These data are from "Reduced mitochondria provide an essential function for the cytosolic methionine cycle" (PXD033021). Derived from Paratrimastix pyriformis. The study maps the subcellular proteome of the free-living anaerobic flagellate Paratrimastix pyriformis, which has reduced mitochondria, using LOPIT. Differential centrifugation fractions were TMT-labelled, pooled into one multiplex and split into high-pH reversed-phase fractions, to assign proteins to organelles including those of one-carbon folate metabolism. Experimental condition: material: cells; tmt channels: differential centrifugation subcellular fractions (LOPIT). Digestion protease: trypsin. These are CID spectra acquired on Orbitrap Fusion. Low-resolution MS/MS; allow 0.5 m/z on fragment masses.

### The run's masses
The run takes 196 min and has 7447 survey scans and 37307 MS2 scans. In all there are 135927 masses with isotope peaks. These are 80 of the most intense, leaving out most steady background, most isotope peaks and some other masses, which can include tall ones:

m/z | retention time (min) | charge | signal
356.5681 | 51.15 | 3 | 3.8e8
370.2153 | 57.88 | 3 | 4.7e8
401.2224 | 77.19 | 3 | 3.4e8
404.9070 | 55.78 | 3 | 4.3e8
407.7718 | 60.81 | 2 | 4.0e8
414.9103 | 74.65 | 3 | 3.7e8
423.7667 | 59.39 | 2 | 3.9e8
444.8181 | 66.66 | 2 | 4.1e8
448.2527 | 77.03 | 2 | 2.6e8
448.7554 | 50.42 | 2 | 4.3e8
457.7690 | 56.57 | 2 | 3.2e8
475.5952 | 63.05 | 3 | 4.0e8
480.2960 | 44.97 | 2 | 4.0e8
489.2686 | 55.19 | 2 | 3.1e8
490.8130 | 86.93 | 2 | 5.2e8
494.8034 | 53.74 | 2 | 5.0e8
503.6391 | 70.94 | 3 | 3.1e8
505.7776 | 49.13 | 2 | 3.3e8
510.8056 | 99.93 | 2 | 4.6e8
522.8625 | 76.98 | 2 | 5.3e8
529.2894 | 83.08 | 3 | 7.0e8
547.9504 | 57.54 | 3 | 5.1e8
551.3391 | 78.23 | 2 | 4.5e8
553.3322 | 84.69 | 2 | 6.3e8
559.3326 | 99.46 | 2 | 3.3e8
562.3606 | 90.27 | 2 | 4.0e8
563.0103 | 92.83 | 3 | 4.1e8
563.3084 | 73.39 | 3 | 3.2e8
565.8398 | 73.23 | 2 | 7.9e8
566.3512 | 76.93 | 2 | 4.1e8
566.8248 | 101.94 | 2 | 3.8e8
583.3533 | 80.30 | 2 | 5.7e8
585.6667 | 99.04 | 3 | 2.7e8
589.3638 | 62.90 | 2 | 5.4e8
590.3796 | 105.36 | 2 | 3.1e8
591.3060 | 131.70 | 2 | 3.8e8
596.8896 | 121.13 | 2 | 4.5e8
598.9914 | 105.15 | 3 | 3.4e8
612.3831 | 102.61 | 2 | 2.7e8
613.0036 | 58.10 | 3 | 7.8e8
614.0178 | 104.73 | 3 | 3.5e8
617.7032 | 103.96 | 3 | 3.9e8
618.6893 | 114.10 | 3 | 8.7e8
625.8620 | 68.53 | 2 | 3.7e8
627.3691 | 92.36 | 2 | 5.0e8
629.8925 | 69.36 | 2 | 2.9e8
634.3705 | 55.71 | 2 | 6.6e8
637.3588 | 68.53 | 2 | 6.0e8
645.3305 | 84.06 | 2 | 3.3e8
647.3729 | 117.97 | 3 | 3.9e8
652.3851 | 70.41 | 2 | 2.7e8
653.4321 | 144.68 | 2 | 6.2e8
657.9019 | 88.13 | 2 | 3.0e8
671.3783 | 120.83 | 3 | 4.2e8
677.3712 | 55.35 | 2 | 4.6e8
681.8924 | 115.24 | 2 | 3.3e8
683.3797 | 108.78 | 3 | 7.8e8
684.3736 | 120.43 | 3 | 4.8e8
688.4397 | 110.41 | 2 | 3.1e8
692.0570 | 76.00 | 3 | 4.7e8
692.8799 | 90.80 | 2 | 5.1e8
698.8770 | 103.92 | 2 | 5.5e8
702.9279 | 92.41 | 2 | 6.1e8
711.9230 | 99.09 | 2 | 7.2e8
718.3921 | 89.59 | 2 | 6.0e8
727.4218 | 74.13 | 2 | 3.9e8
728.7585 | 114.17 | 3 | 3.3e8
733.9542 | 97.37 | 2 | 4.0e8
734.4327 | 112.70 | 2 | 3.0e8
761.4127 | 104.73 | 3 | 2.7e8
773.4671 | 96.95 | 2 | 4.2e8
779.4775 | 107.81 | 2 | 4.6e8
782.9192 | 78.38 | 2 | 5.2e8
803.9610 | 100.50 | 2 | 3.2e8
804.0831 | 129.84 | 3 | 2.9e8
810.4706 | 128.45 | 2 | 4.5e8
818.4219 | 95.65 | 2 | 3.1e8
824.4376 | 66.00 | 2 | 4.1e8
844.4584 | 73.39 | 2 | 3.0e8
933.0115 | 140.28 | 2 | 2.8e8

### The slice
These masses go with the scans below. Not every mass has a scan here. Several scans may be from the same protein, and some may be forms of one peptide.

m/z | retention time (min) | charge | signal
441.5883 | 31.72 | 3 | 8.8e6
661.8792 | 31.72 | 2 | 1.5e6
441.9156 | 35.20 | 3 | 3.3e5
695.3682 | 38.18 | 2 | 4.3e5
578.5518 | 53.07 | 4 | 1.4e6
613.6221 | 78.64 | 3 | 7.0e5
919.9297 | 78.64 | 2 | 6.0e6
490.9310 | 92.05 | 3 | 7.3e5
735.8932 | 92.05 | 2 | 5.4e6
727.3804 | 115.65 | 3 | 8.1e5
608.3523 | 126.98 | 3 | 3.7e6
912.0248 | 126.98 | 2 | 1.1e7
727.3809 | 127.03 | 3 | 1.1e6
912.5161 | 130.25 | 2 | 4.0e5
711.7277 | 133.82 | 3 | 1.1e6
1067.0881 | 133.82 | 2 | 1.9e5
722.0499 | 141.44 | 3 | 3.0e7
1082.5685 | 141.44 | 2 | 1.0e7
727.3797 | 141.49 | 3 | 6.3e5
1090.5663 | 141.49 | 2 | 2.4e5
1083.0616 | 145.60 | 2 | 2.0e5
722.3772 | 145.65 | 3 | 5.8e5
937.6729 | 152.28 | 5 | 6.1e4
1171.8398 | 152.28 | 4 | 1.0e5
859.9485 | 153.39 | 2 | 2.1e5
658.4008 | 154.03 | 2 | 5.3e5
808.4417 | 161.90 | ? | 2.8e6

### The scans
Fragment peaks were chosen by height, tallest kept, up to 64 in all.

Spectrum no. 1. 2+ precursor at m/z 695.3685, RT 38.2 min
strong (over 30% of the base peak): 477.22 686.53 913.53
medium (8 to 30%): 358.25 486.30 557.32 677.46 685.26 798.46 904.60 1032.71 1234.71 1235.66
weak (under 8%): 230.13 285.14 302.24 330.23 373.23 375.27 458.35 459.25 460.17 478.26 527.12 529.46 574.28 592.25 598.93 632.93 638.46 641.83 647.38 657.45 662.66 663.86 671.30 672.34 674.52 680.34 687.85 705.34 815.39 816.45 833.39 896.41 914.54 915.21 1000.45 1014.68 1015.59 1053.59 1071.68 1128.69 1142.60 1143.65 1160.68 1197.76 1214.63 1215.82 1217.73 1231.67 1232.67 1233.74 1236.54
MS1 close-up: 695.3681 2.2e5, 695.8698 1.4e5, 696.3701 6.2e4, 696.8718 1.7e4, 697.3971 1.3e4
Proposed sequence: [TMT6plex]-QQAQIDSAGSR
Estimated probability: 99%
Could also be: none found
Fragment ions: 230.13: y5-18^2+ | 302.24: y3-17 | 330.23: a1 | 358.25: b1 | 459.25: y5-18 | 460.17: y5-17 | 477.22: y5 | 478.26: y5 13C | 486.30: b2 | 557.32: b3 | 574.28: y6-18 | 592.25: y6 | 657.45: a4 | 685.26: b4 | 686.53: precursor-18^2+ | 705.34: y7 | 798.46: b5 | 815.39: y8-18 | 816.45: y8-17 | 833.39: y8 | 896.41: b6-17 | 904.60: y9 | 913.53: b6 | 914.54: b6 13C | 1000.45: b7 | 1053.59: b8-18 | 1071.68: b8 | 1128.69: b9

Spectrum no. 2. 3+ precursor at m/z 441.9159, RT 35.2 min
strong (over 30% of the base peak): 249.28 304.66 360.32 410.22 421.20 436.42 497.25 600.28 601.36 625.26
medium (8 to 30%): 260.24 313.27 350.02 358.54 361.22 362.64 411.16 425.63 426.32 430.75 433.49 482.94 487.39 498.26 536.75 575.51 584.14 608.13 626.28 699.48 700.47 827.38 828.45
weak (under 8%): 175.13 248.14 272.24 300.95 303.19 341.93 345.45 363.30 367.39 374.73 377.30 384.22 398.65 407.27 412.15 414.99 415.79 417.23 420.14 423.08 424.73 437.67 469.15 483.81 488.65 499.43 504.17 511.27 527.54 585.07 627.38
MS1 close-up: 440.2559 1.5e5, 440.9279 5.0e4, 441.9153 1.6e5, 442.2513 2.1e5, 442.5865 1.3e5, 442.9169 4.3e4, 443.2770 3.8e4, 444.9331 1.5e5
Proposed sequence: [TMT6plex]-Q[Deamidated]AGLVQHGQR
Estimated probability: 55%
Could also be: none found
Fragment ions: 175.13: y1 | 249.28: y4^2+ | 303.19: y2 | 313.27: y5^2+ | 360.32: y3 | 361.22: y3 13C | 362.64: y6^2+ | 482.94: b7^2+ | 487.39: b3 | 497.25: y4 | 498.26: y4 13C | 511.27: b8^2+ | 575.51: b9^2+ | 600.28: b4 | 601.36: b4 13C | 625.26: y5 | 626.28: y5 13C | 699.48: b5 | 700.47: b5 13C | 827.38: b6 | 828.45: b6 13C

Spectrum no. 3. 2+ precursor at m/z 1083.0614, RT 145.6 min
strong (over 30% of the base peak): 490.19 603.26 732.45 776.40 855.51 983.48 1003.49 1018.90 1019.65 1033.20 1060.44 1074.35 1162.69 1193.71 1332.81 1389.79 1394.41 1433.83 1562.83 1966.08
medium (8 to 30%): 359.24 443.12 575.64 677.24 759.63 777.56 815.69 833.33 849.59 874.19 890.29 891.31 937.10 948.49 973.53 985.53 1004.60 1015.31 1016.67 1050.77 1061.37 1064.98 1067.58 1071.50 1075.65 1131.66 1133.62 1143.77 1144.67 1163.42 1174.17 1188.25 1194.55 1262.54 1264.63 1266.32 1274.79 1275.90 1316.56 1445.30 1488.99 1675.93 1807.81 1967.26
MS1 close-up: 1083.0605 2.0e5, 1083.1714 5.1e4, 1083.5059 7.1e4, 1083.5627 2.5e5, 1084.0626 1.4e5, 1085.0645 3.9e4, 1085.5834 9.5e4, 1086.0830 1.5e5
Proposed sequence: [TMT6plex]-EMIQ[Deamidated]TGISAIDVMNSVAR
Estimated probability: 99%
Could also be: none found
Fragment ions: 359.24: b1 | 490.19: b2 | 603.26: b3 | 677.24: y6 | 732.45: b4 | 776.40: y7 | 777.56: y7 13C | 833.33: b5 | 890.29: b6 | 891.31: y8 | 985.53: b7-18 | 1003.49: b7 | 1074.35: precursor-18^2+ | 1075.65: y10 | 1133.62: a9 | 1143.77: b9-18 | 1144.67: b9-18 13C | 1162.69: y11 | 1274.79: b10 | 1275.90: y12 | 1332.81: y13 | 1389.79: b11 | 1433.83: y14 | 1488.99: b12 | 1562.83: y15 | 1675.93: y16

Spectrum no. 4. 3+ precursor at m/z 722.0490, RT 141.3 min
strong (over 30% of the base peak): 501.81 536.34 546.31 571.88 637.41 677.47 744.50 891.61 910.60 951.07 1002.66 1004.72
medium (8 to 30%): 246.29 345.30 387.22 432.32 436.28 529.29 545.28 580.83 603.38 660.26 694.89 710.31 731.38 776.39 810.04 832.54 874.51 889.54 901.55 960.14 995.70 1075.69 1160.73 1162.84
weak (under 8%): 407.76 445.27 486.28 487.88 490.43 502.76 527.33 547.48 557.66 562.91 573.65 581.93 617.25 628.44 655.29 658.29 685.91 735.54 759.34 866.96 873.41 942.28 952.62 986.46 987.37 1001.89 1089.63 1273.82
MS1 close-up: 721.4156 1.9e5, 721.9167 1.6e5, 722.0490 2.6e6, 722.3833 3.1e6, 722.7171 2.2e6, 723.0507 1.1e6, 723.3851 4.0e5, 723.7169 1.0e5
Relative to scan 3, the neutral mass is about 0.98 Da lighter. The peaks in common include scan 3's b2, b3, y6, y7, y8, y10 and y11.
Proposed sequence: [TMT6plex]-EMIQTGISAIDVMNSVAR
Estimated probability: 99%
Could also be: none found
Fragment ions: 246.29: y2 | 345.30: y3 | 432.32: y4 | 490.43: b2 | 501.81: b7^2+ | 529.29: y5-17 or y10-18^2+ | 546.31: y5 | 547.48: y5 13C | 571.88: b9-18^2+ | 580.83: b9^2+ | 603.38: b3 | 628.44: b10-18^2+ | 637.41: b10^2+ | 660.26: y6-17 | 677.47: y6 | 685.91: b11-18^2+ | 694.89: b11^2+ | 731.38: b4 | 735.54: b12-18^2+ | 744.50: b12^2+ | 776.39: y7 | 810.04: b13^2+ | 832.54: b5 | 866.96: b14^2+ | 873.41: y8-18 | 874.51: y8-17 | 889.54: b6 | 891.61: y8 | 901.55: b15-18^2+ | 910.60: b15^2+ | 951.07: b16-18^2+ | 960.14: b16^2+ | 995.70: b17^2+ | 1002.66: b7 | 1004.72: y9 | 1075.69: y10 | 1089.63: b8 | 1160.73: b9 | 1162.84: y11 | 1273.82: b10

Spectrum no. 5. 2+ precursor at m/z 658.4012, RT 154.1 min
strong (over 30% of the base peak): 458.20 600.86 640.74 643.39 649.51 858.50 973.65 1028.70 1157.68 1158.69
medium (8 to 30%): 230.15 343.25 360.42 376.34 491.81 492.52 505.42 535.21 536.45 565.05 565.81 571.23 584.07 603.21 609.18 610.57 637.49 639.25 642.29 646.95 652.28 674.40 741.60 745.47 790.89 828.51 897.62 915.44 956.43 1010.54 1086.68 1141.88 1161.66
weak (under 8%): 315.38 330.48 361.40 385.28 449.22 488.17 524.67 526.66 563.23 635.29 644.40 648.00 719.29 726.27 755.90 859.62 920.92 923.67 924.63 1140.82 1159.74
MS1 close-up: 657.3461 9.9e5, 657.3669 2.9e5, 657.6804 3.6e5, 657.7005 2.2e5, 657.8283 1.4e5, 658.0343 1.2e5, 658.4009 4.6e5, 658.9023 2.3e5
Proposed sequence: [TMT6plex]-LDLAWSLLR
Estimated probability: 99%
Could also be: none found
Fragment ions: 315.38: a1 | 343.25: b1 | 458.20: b2 | 488.17: y4 | 571.23: b3 | 642.29: b4 | 649.51: precursor-18^2+ | 674.40: y5 | 745.47: y6 | 828.51: b5 | 858.50: y7 | 859.62: y7 13C | 897.62: b6-18 | 915.44: b6 | 973.65: y8 | 1010.54: b7-18 | 1028.70: b7 | 1141.88: b8

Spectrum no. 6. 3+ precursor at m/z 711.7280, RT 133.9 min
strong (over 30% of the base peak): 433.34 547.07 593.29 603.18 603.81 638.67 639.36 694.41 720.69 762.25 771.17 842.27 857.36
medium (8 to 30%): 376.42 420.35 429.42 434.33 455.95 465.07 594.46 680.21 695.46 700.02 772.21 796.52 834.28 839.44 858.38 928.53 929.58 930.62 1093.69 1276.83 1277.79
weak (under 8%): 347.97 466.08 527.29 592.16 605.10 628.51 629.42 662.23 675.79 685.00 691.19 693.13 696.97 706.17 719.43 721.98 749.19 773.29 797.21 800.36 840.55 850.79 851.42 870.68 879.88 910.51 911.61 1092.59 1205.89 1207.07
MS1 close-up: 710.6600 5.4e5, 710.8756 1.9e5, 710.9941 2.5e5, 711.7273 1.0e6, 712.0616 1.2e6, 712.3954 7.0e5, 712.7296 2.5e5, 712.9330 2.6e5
Proposed sequence: [TMT6plex]-LALTTAEYLAYTC[Carbamidomethyl]GK[TMT6plex]
Estimated probability: 99%
Could also be: none found
Fragment ions: 376.42: y1 | 429.42: y5^2+ | 433.34: y2 | 434.33: y2 13C | 465.07: y6^2+ or b7^2+ | 527.29: b3 | 547.07: b8^2+ | 593.29: y3 | 594.46: y3 13C | 603.81: b9^2+ | 628.51: b4 | 639.36: b10^2+ | 694.41: y4 | 695.46: y4 13C | 720.69: b11^2+ | 762.25: b12-18^2+ | 771.17: b12^2+ | 839.44: y5-18 | 840.55: y5-18 13C | 857.36: y5 | 858.38: y5 13C | 870.68: b14-18^2+ | 910.51: y6-18 | 928.53: y6 | 929.58: b7 | 930.62: b7 13C | 1092.59: b8 | 1276.83: b10

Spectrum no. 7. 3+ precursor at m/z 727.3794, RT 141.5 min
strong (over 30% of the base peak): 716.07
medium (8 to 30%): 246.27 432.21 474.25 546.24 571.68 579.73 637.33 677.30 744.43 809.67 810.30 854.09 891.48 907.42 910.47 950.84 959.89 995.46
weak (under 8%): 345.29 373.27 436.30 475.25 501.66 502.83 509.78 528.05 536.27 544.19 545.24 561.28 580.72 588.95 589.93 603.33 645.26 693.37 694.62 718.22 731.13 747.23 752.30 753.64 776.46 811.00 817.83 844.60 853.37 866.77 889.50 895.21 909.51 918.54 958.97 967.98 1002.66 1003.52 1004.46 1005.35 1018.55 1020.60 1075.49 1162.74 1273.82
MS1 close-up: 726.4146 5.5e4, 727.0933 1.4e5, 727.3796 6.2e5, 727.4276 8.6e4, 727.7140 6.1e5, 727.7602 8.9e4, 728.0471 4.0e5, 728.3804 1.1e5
Relative to scan 4, the neutral mass is about 15.99 Da heavier. Shared peaks include that scan's b3, b7, b10, b12^2+, y2, y3, y4 and y5. Shifted by that mass, divided by the ion's charge: that scan's b15^2+ to 918.54, b16^2+ to 967.98, y6 to 693.37, y8 to 907.42, y9 to 1020.60.
Proposed sequence: [TMT6plex]-EMIQTGISAIDVM[Oxidation]NSVAR
Estimated probability: 85%
Could also be: [TMT6plex]-EM[Oxidation]IQTGISAIDVMNSVAR 10%
Localization is not certain.
Fragment ions under the best match: 246.27: y2 | 345.29: y3 | 432.21: y4 | 546.24: y5 | 603.33: b3 | 637.33: b10^2+ or y12-18^2+ | 693.37: y6 | 744.43: b12^2+ | 907.42: y8 | 909.51: b15-18^2+ | 918.54: b15^2+ | 967.98: b16^2+ | 1002.66: b7 | 1003.52: b7 13C | 1020.60: y9 | 1273.82: b10

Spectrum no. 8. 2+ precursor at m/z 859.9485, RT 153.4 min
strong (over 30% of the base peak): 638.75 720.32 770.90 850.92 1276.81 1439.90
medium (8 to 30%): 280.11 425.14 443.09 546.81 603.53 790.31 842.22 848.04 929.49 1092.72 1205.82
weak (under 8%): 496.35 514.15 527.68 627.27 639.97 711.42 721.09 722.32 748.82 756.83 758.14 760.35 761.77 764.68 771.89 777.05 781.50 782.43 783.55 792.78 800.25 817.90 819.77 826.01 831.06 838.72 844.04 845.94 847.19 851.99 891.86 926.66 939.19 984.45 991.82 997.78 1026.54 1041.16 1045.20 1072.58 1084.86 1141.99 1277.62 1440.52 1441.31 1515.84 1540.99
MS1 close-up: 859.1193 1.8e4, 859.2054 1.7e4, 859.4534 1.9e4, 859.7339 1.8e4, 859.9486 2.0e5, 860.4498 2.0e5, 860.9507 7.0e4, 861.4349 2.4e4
Relative to scan 6, this peptide measures about 414.28 Da lighter. Recurring here: scan 6's b7, b8 and b10. Shifted by that mass: scan 6's y4 to 280.11 (y2 here), y5 to 443.09 (y3 here), y6 to 514.15 (y4 here).
Proposed sequence: [TMT6plex]-LALTTAEYLAYTC[Carbamidomethyl]
Estimated probability: 99%
Could also be: none found
Fragment ions: 280.11: y2 | 425.14: y3-18 | 443.09: y3 | 514.15: y4 | 627.27: y5 | 711.42: b5-18 | 790.31: y6 | 850.92: precursor-18^2+ | 929.49: b7 | 1092.72: b8 | 1205.82: b9 | 1276.81: b10 | 1277.62: b10 13C | 1439.90: b11 | 1540.99: b12

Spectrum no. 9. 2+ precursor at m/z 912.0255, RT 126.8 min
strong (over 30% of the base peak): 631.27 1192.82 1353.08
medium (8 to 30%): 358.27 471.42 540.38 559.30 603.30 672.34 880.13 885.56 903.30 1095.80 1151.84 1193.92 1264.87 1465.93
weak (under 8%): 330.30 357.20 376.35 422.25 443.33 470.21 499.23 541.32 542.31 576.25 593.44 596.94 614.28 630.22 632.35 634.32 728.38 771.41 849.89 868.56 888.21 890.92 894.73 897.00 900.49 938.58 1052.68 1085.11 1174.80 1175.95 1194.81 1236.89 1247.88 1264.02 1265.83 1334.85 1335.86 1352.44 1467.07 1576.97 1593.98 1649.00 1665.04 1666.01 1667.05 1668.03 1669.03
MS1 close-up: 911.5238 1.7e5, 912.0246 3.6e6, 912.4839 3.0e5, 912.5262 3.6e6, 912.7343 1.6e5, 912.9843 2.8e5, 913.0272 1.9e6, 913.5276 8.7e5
Proposed sequence: [TMT6plex]-QIC[Carbamidomethyl]PPINVLPSLSR
Estimated probability: 99%
Could also be: none found
Fragment ions: 330.30: a1 | 358.27: b1 | 471.42: b2 | 542.31: y5-17 | 559.30: y5 | 596.94: y11^2+ | 603.30: a3 | 631.27: b3 | 632.35: b3 13C | 672.34: y6 | 771.41: y7 | 885.56: y8 | 903.30: precursor-18^2+ | 938.58: b6 | 1052.68: b7 | 1095.80: y10 | 1151.84: b8 | 1174.80: y11-18 | 1175.95: y11-17 | 1192.82: y11 | 1193.92: y11 13C | 1264.87: b9 | 1265.83: b9 13C | 1335.86: y12-17 | 1353.08: y12 | 1465.93: y13 | 1467.07: y13 13C | 1649.00: b13

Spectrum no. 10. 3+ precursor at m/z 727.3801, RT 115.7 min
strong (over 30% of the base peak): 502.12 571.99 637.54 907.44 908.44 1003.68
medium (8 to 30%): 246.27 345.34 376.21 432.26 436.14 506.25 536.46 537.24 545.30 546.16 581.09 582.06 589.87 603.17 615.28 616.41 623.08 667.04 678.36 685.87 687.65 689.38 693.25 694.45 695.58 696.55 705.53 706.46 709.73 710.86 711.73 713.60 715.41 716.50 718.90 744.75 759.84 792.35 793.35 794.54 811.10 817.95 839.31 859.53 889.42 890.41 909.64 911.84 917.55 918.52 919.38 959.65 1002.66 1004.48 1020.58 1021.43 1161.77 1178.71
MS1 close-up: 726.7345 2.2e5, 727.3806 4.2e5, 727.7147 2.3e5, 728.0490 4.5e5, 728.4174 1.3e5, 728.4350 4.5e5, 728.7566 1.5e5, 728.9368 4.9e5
Same precursor as scan 7, but 26 min earlier. The peaks in common include scan 7's b7, b12^2+, y2, y3, y4, y6, y8 and y9.
Proposed sequence: [TMT6plex]-EMIQTGISAIDVM[Oxidation]NSVAR
Estimated probability: 99%
Could also be: none found
Fragment ions: 246.27: y2 | 345.34: y3 | 432.26: y4 | 502.12: b7^2+ or y9-18^2+ | 571.99: b9-18^2+ | 581.09: b9^2+ or y11-18^2+ | 589.87: y11^2+ | 637.54: b10^2+ | 693.25: y6 | 744.75: b12^2+ | 792.35: y7 | 817.95: b13^2+ | 889.42: b6 or y8-18 | 907.44: y8 | 911.84: y17^2+ | 1002.66: b7 | 1003.68: b17^2+ | 1020.58: y9 | 1021.43: y9 13C | 1178.71: y11

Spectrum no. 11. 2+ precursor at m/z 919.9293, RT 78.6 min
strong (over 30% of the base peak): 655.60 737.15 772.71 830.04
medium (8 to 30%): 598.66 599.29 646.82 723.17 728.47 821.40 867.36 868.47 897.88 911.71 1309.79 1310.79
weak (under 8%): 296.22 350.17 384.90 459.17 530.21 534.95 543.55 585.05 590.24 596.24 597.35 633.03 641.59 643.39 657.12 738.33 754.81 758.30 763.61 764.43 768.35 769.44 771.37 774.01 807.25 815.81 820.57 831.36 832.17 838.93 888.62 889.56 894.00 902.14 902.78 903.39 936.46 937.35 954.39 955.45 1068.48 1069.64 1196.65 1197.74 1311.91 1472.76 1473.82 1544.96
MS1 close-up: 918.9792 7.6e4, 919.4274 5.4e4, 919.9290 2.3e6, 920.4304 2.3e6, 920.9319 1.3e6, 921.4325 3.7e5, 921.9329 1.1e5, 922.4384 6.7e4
Proposed sequence: [TMT6plex]-NDHGDVSNQLYANY
Estimated probability: 99%
Could also be: none found
Fragment ions: 296.22: y2 | 459.17: b2 | 530.21: y4 | 596.24: b3 | 597.35: b3 13C | 598.66: b9^2+ | 643.39: y5 | 655.60: b10^2+ | 737.15: b11^2+ | 768.35: b5 | 769.44: b5 13C | 771.37: y6 | 772.71: b12^2+ | 867.36: b6 | 911.71: precursor-17^2+ | 936.46: b7-18 | 937.35: b7-17 | 1068.48: b8 | 1196.65: b9 | 1309.79: b10 | 1472.76: b11

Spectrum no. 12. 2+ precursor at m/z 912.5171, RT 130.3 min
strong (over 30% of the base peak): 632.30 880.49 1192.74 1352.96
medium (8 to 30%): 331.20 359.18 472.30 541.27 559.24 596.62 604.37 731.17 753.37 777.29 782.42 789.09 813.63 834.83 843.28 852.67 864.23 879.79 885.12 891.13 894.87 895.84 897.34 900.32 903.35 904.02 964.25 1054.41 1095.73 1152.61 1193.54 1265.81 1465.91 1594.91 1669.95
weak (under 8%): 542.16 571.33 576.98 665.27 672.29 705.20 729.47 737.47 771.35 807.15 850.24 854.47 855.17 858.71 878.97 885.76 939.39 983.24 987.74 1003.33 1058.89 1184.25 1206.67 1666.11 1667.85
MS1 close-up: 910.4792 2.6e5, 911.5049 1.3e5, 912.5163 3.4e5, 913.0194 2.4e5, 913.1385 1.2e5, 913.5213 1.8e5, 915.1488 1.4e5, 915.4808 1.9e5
Against scan 9, this peptide measures about 0.98 Da heavier. Recurring here: that scan's y5, y6, y7, y8, y10, y11, y12 and y13.
Proposed sequence: [TMT6plex]-Q[Deamidated]IC[Carbamidomethyl]PPINVLPSLSR
Estimated probability: 99%
Could also be: none found
Fragment ions: 331.20: a1 | 359.18: b1 | 472.30: b2 | 541.27: y5-18 | 542.16: y5-18 13C | 559.24: y5 | 604.37: a3 | 632.30: b3 | 672.29: y6 | 729.47: b4 | 753.37: y7-18 | 771.35: y7 | 885.76: y8 | 903.35: precursor-18^2+ | 939.39: b6 | 1095.73: y10 | 1152.61: b8 | 1192.74: y11 | 1265.81: b9 | 1352.96: y12 | 1465.91: y13

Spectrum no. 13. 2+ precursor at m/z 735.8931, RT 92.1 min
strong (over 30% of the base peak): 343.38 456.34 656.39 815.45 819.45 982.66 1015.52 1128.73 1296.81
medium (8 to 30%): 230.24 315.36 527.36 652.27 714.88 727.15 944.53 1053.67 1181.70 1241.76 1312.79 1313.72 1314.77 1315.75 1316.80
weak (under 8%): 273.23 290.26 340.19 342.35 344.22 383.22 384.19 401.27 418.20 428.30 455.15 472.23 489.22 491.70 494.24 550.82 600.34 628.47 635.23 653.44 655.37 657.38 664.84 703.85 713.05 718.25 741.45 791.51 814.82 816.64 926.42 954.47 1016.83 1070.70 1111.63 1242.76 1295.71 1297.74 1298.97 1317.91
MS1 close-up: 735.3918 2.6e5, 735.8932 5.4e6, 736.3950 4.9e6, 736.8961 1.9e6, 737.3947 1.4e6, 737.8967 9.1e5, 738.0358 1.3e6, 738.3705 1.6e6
Proposed sequence: [TMT6plex]-IIAEYYAQDR
Estimated probability: 99%
Could also be: none found
Fragment ions: 273.23: y2-17 | 290.26: y2 | 315.36: a1 | 343.38: b1 | 401.27: y3-17 | 428.30: a2 | 456.34: b2 | 472.23: y4-17 | 489.22: y4 | 527.36: b3 | 628.47: a4 | 635.23: y5-17 | 652.27: y5 | 653.44: y5 13C | 656.39: b4 | 657.38: b4 13C | 727.15: precursor-18^2+ | 791.51: a5 | 815.45: y6 | 816.64: y6 13C | 819.45: b5 | 926.42: y7-18 | 944.53: y7 | 982.66: b6 | 1015.52: y8 | 1053.67: b7 | 1128.73: y9 | 1181.70: b8 | 1296.81: b9 | 1297.74: b9 13C

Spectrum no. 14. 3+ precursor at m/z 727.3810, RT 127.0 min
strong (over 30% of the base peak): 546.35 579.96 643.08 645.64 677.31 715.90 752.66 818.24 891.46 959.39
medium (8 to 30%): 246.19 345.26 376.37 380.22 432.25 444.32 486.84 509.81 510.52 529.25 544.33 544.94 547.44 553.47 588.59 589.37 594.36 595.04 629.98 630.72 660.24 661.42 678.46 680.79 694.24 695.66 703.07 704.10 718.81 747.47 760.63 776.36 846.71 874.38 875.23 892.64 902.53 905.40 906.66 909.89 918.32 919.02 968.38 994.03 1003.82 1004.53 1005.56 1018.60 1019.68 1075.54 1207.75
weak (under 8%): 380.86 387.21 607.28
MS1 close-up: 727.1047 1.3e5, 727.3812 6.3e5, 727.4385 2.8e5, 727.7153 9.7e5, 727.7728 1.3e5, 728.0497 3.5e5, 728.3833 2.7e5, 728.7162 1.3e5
The same precursor as scan 10, but 11 min later. A modification may sit on another residue here, which would move the fragments between the two sites. Shared peaks include that scan's b13^2+, b17^2+, y2, y3 and y4.
Proposed sequence: [TMT6plex]-EM[Oxidation]IQTGISAIDVMNSVAR
Estimated probability: 99%
Could also be: none found
Fragment ions: 246.19: y2 | 345.26: y3 | 432.25: y4 | 529.25: y5-17 or y10-18^2+ | 546.35: y5 | 547.44: y5 13C | 579.96: b9-18^2+ | 645.64: b10^2+ | 677.31: y6 | 678.46: y6 13C | 703.07: b11^2+ | 747.47: b4 | 752.66: b12^2+ | 776.36: y7 | 818.24: b13^2+ | 874.38: y8-17 | 891.46: y8 | 892.64: y8 13C | 905.40: b6 | 1003.82: b17^2+ | 1004.53: y9 | 1005.56: y9 13C | 1018.60: b7 | 1075.54: y10

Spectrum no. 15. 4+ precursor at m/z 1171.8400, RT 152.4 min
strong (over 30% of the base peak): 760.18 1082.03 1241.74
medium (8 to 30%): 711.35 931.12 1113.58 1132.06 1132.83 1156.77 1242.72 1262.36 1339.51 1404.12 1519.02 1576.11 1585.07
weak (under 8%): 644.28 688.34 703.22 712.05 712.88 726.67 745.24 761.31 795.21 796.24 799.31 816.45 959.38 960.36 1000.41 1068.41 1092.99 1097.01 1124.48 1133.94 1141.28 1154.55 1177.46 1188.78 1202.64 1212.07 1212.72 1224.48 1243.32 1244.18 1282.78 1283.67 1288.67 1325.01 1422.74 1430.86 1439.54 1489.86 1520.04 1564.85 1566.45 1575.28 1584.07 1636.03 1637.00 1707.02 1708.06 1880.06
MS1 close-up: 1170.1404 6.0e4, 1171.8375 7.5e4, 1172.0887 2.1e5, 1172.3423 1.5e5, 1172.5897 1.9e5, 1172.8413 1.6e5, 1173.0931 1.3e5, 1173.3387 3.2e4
Proposed sequence: [TMT6plex]-NAPDDEELQPLLAATAEDDALTPAQFEAPPPAPQDQPSQK[TMT6plex]
Estimated probability: 99%
Could also be: none found
Fragment ions: 688.34: y4 | 711.35: y11^2+ | 760.18: y12^2+ | 816.45: y5 | 1000.41: b7 | 1082.03: y18^2+ | 1113.58: b8 | 1132.06: y19^2+ | 1156.77: y8 | 1188.78: y20^2+ | 1202.64: b21-18^2+ | 1241.74: b9 | 1242.72: b9 13C | 1262.36: b22^2+ | 1339.51: y23^2+ | 1404.12: y24^2+ | 1439.54: y25^2+ | 1489.86: y26^2+ | 1519.02: y12 | 1520.04: y12 13C | 1564.85: b12 | 1636.03: b13 | 1637.00: b13 13C | 1707.02: b14

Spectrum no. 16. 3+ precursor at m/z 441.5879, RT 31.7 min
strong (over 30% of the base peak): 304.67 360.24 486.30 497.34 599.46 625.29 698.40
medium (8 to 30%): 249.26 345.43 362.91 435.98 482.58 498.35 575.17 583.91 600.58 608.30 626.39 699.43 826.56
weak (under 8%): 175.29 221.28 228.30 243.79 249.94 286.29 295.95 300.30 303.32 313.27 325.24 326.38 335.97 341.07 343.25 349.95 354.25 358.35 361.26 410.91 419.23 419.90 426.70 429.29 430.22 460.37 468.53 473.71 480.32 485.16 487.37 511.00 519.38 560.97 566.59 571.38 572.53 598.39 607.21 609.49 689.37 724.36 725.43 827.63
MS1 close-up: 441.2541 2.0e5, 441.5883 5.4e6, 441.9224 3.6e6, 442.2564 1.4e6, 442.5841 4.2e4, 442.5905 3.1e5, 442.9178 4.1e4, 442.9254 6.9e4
Proposed sequence: [TMT6plex]-QAGLVQHGQR
Estimated probability: 99%
Could also be: none found
Fragment ions: 175.29: y1 | 249.26: y4^2+ | 303.32: y2 | 313.27: y5^2+ | 349.95: b5^2+ | 358.35: b1 | 360.24: y3 | 361.26: y3 13C | 362.91: y6^2+ | 429.29: b2 | 435.98: precursor-18^3+ | 482.58: b7^2+ | 486.30: b3 | 487.37: b3 13C | 497.34: y4 | 498.35: y4 13C | 511.00: b8^2+ | 571.38: a4 | 575.17: b9^2+ | 599.46: b4 | 600.58: b4 13C | 608.30: y5-17 | 609.49: y5-17 13C | 625.29: y5 | 626.39: y5 13C | 698.40: b5 | 699.43: b5 13C | 724.36: y6 | 725.43: y6 13C | 826.56: b6 | 827.63: b6 13C

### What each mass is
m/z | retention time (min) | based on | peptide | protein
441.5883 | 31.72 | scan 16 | [TMT6plex]-QAGLVQHGQR | Vacuolar proton pump subunit B (A0ABQ8U8N5)
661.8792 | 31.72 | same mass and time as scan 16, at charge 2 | [TMT6plex]-QAGLVQHGQR | Vacuolar proton pump subunit B (A0ABQ8U8N5)
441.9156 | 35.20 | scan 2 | [TMT6plex]-Q[Deamidated]AGLVQHGQR (uncertain) | Vacuolar proton pump subunit B (A0ABQ8U8N5), if the peptide is right
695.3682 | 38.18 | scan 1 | [TMT6plex]-QQAQIDSAGSR | Rhomboid family protein (A0ABQ8UV05)
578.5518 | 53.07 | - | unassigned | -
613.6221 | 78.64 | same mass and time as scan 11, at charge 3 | [TMT6plex]-NDHGDVSNQLYANY | Vacuolar proton pump subunit B (A0ABQ8U8N5)
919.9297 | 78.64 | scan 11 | [TMT6plex]-NDHGDVSNQLYANY | Vacuolar proton pump subunit B (A0ABQ8U8N5)
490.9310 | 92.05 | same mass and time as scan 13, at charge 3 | [TMT6plex]-IIAEYYAQDR | Vacuolar proton pump subunit B (A0ABQ8U8N5)
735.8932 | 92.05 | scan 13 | [TMT6plex]-IIAEYYAQDR | Vacuolar proton pump subunit B (A0ABQ8U8N5)
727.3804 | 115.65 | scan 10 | [TMT6plex]-EMIQTGISAIDVM[Oxidation]NSVAR | Vacuolar proton pump subunit B (A0ABQ8U8N5)
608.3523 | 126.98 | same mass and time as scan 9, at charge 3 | [TMT6plex]-QIC[Carbamidomethyl]PPINVLPSLSR | Vacuolar proton pump subunit B (A0ABQ8U8N5)
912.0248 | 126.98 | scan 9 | [TMT6plex]-QIC[Carbamidomethyl]PPINVLPSLSR | Vacuolar proton pump subunit B (A0ABQ8U8N5)
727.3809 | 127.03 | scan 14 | [TMT6plex]-EM[Oxidation]IQTGISAIDVMNSVAR | Vacuolar proton pump subunit B (A0ABQ8U8N5)
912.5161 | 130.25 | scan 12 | [TMT6plex]-Q[Deamidated]IC[Carbamidomethyl]PPINVLPSLSR | Vacuolar proton pump subunit B (A0ABQ8U8N5)
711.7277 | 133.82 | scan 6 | [TMT6plex]-LALTTAEYLAYTC[Carbamidomethyl]GK[TMT6plex] | Vacuolar proton pump subunit B (A0ABQ8U8N5)
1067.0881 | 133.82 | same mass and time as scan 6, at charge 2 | [TMT6plex]-LALTTAEYLAYTC[Carbamidomethyl]GK[TMT6plex] | Vacuolar proton pump subunit B (A0ABQ8U8N5)
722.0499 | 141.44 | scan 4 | [TMT6plex]-EMIQTGISAIDVMNSVAR | Vacuolar proton pump subunit B (A0ABQ8U8N5)
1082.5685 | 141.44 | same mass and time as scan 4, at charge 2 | [TMT6plex]-EMIQTGISAIDVMNSVAR | Vacuolar proton pump subunit B (A0ABQ8U8N5)
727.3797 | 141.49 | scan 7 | [TMT6plex]-EMIQTGISAIDVM[Oxidation]NSVAR (site uncertain) | Vacuolar proton pump subunit B (A0ABQ8U8N5)
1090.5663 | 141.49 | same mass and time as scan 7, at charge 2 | [TMT6plex]-EMIQTGISAIDVM[Oxidation]NSVAR (site uncertain) | Vacuolar proton pump subunit B (A0ABQ8U8N5)
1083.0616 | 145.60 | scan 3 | [TMT6plex]-EMIQ[Deamidated]TGISAIDVMNSVAR | Vacuolar proton pump subunit B (A0ABQ8U8N5)
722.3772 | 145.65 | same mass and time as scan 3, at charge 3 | [TMT6plex]-EMIQ[Deamidated]TGISAIDVMNSVAR | Vacuolar proton pump subunit B (A0ABQ8U8N5)
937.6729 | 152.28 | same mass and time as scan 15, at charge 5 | [TMT6plex]-NAPDDEELQPLLAATAEDDALTPAQFEAPPPAPQDQPSQK[TMT6plex] | Rhomboid family protein (A0ABQ8UV05)
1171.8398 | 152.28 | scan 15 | [TMT6plex]-NAPDDEELQPLLAATAEDDALTPAQFEAPPPAPQDQPSQK[TMT6plex] | Rhomboid family protein (A0ABQ8UV05)
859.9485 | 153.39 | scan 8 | [TMT6plex]-LALTTAEYLAYTC[Carbamidomethyl] | Vacuolar proton pump subunit B (A0ABQ8U8N5)
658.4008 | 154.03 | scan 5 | [TMT6plex]-LDLAWSLLR | Vacuolar proton pump subunit B (A0ABQ8U8N5)
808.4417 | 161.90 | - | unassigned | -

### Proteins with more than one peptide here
- Scans 1 and 15: 2 peptides of Rhomboid family protein (PAPYR_897, A0ABQ8UV05). These scans cover residues 8-18 and 344-383 of its 522 residues.
- Scans 3, 4, 5, 6, 7, 8, 9, 10, 11, 12, 13, 14 and 16: 8 peptides of Vacuolar proton pump subunit B (PAPYR_10012, A0ABQ8U8N5). These scans cover residues 126-143, 167-176, 234-248, 344-357, 370-383, 434-442 and 456-465 of its 470 residues. Scan 2 may belong here too.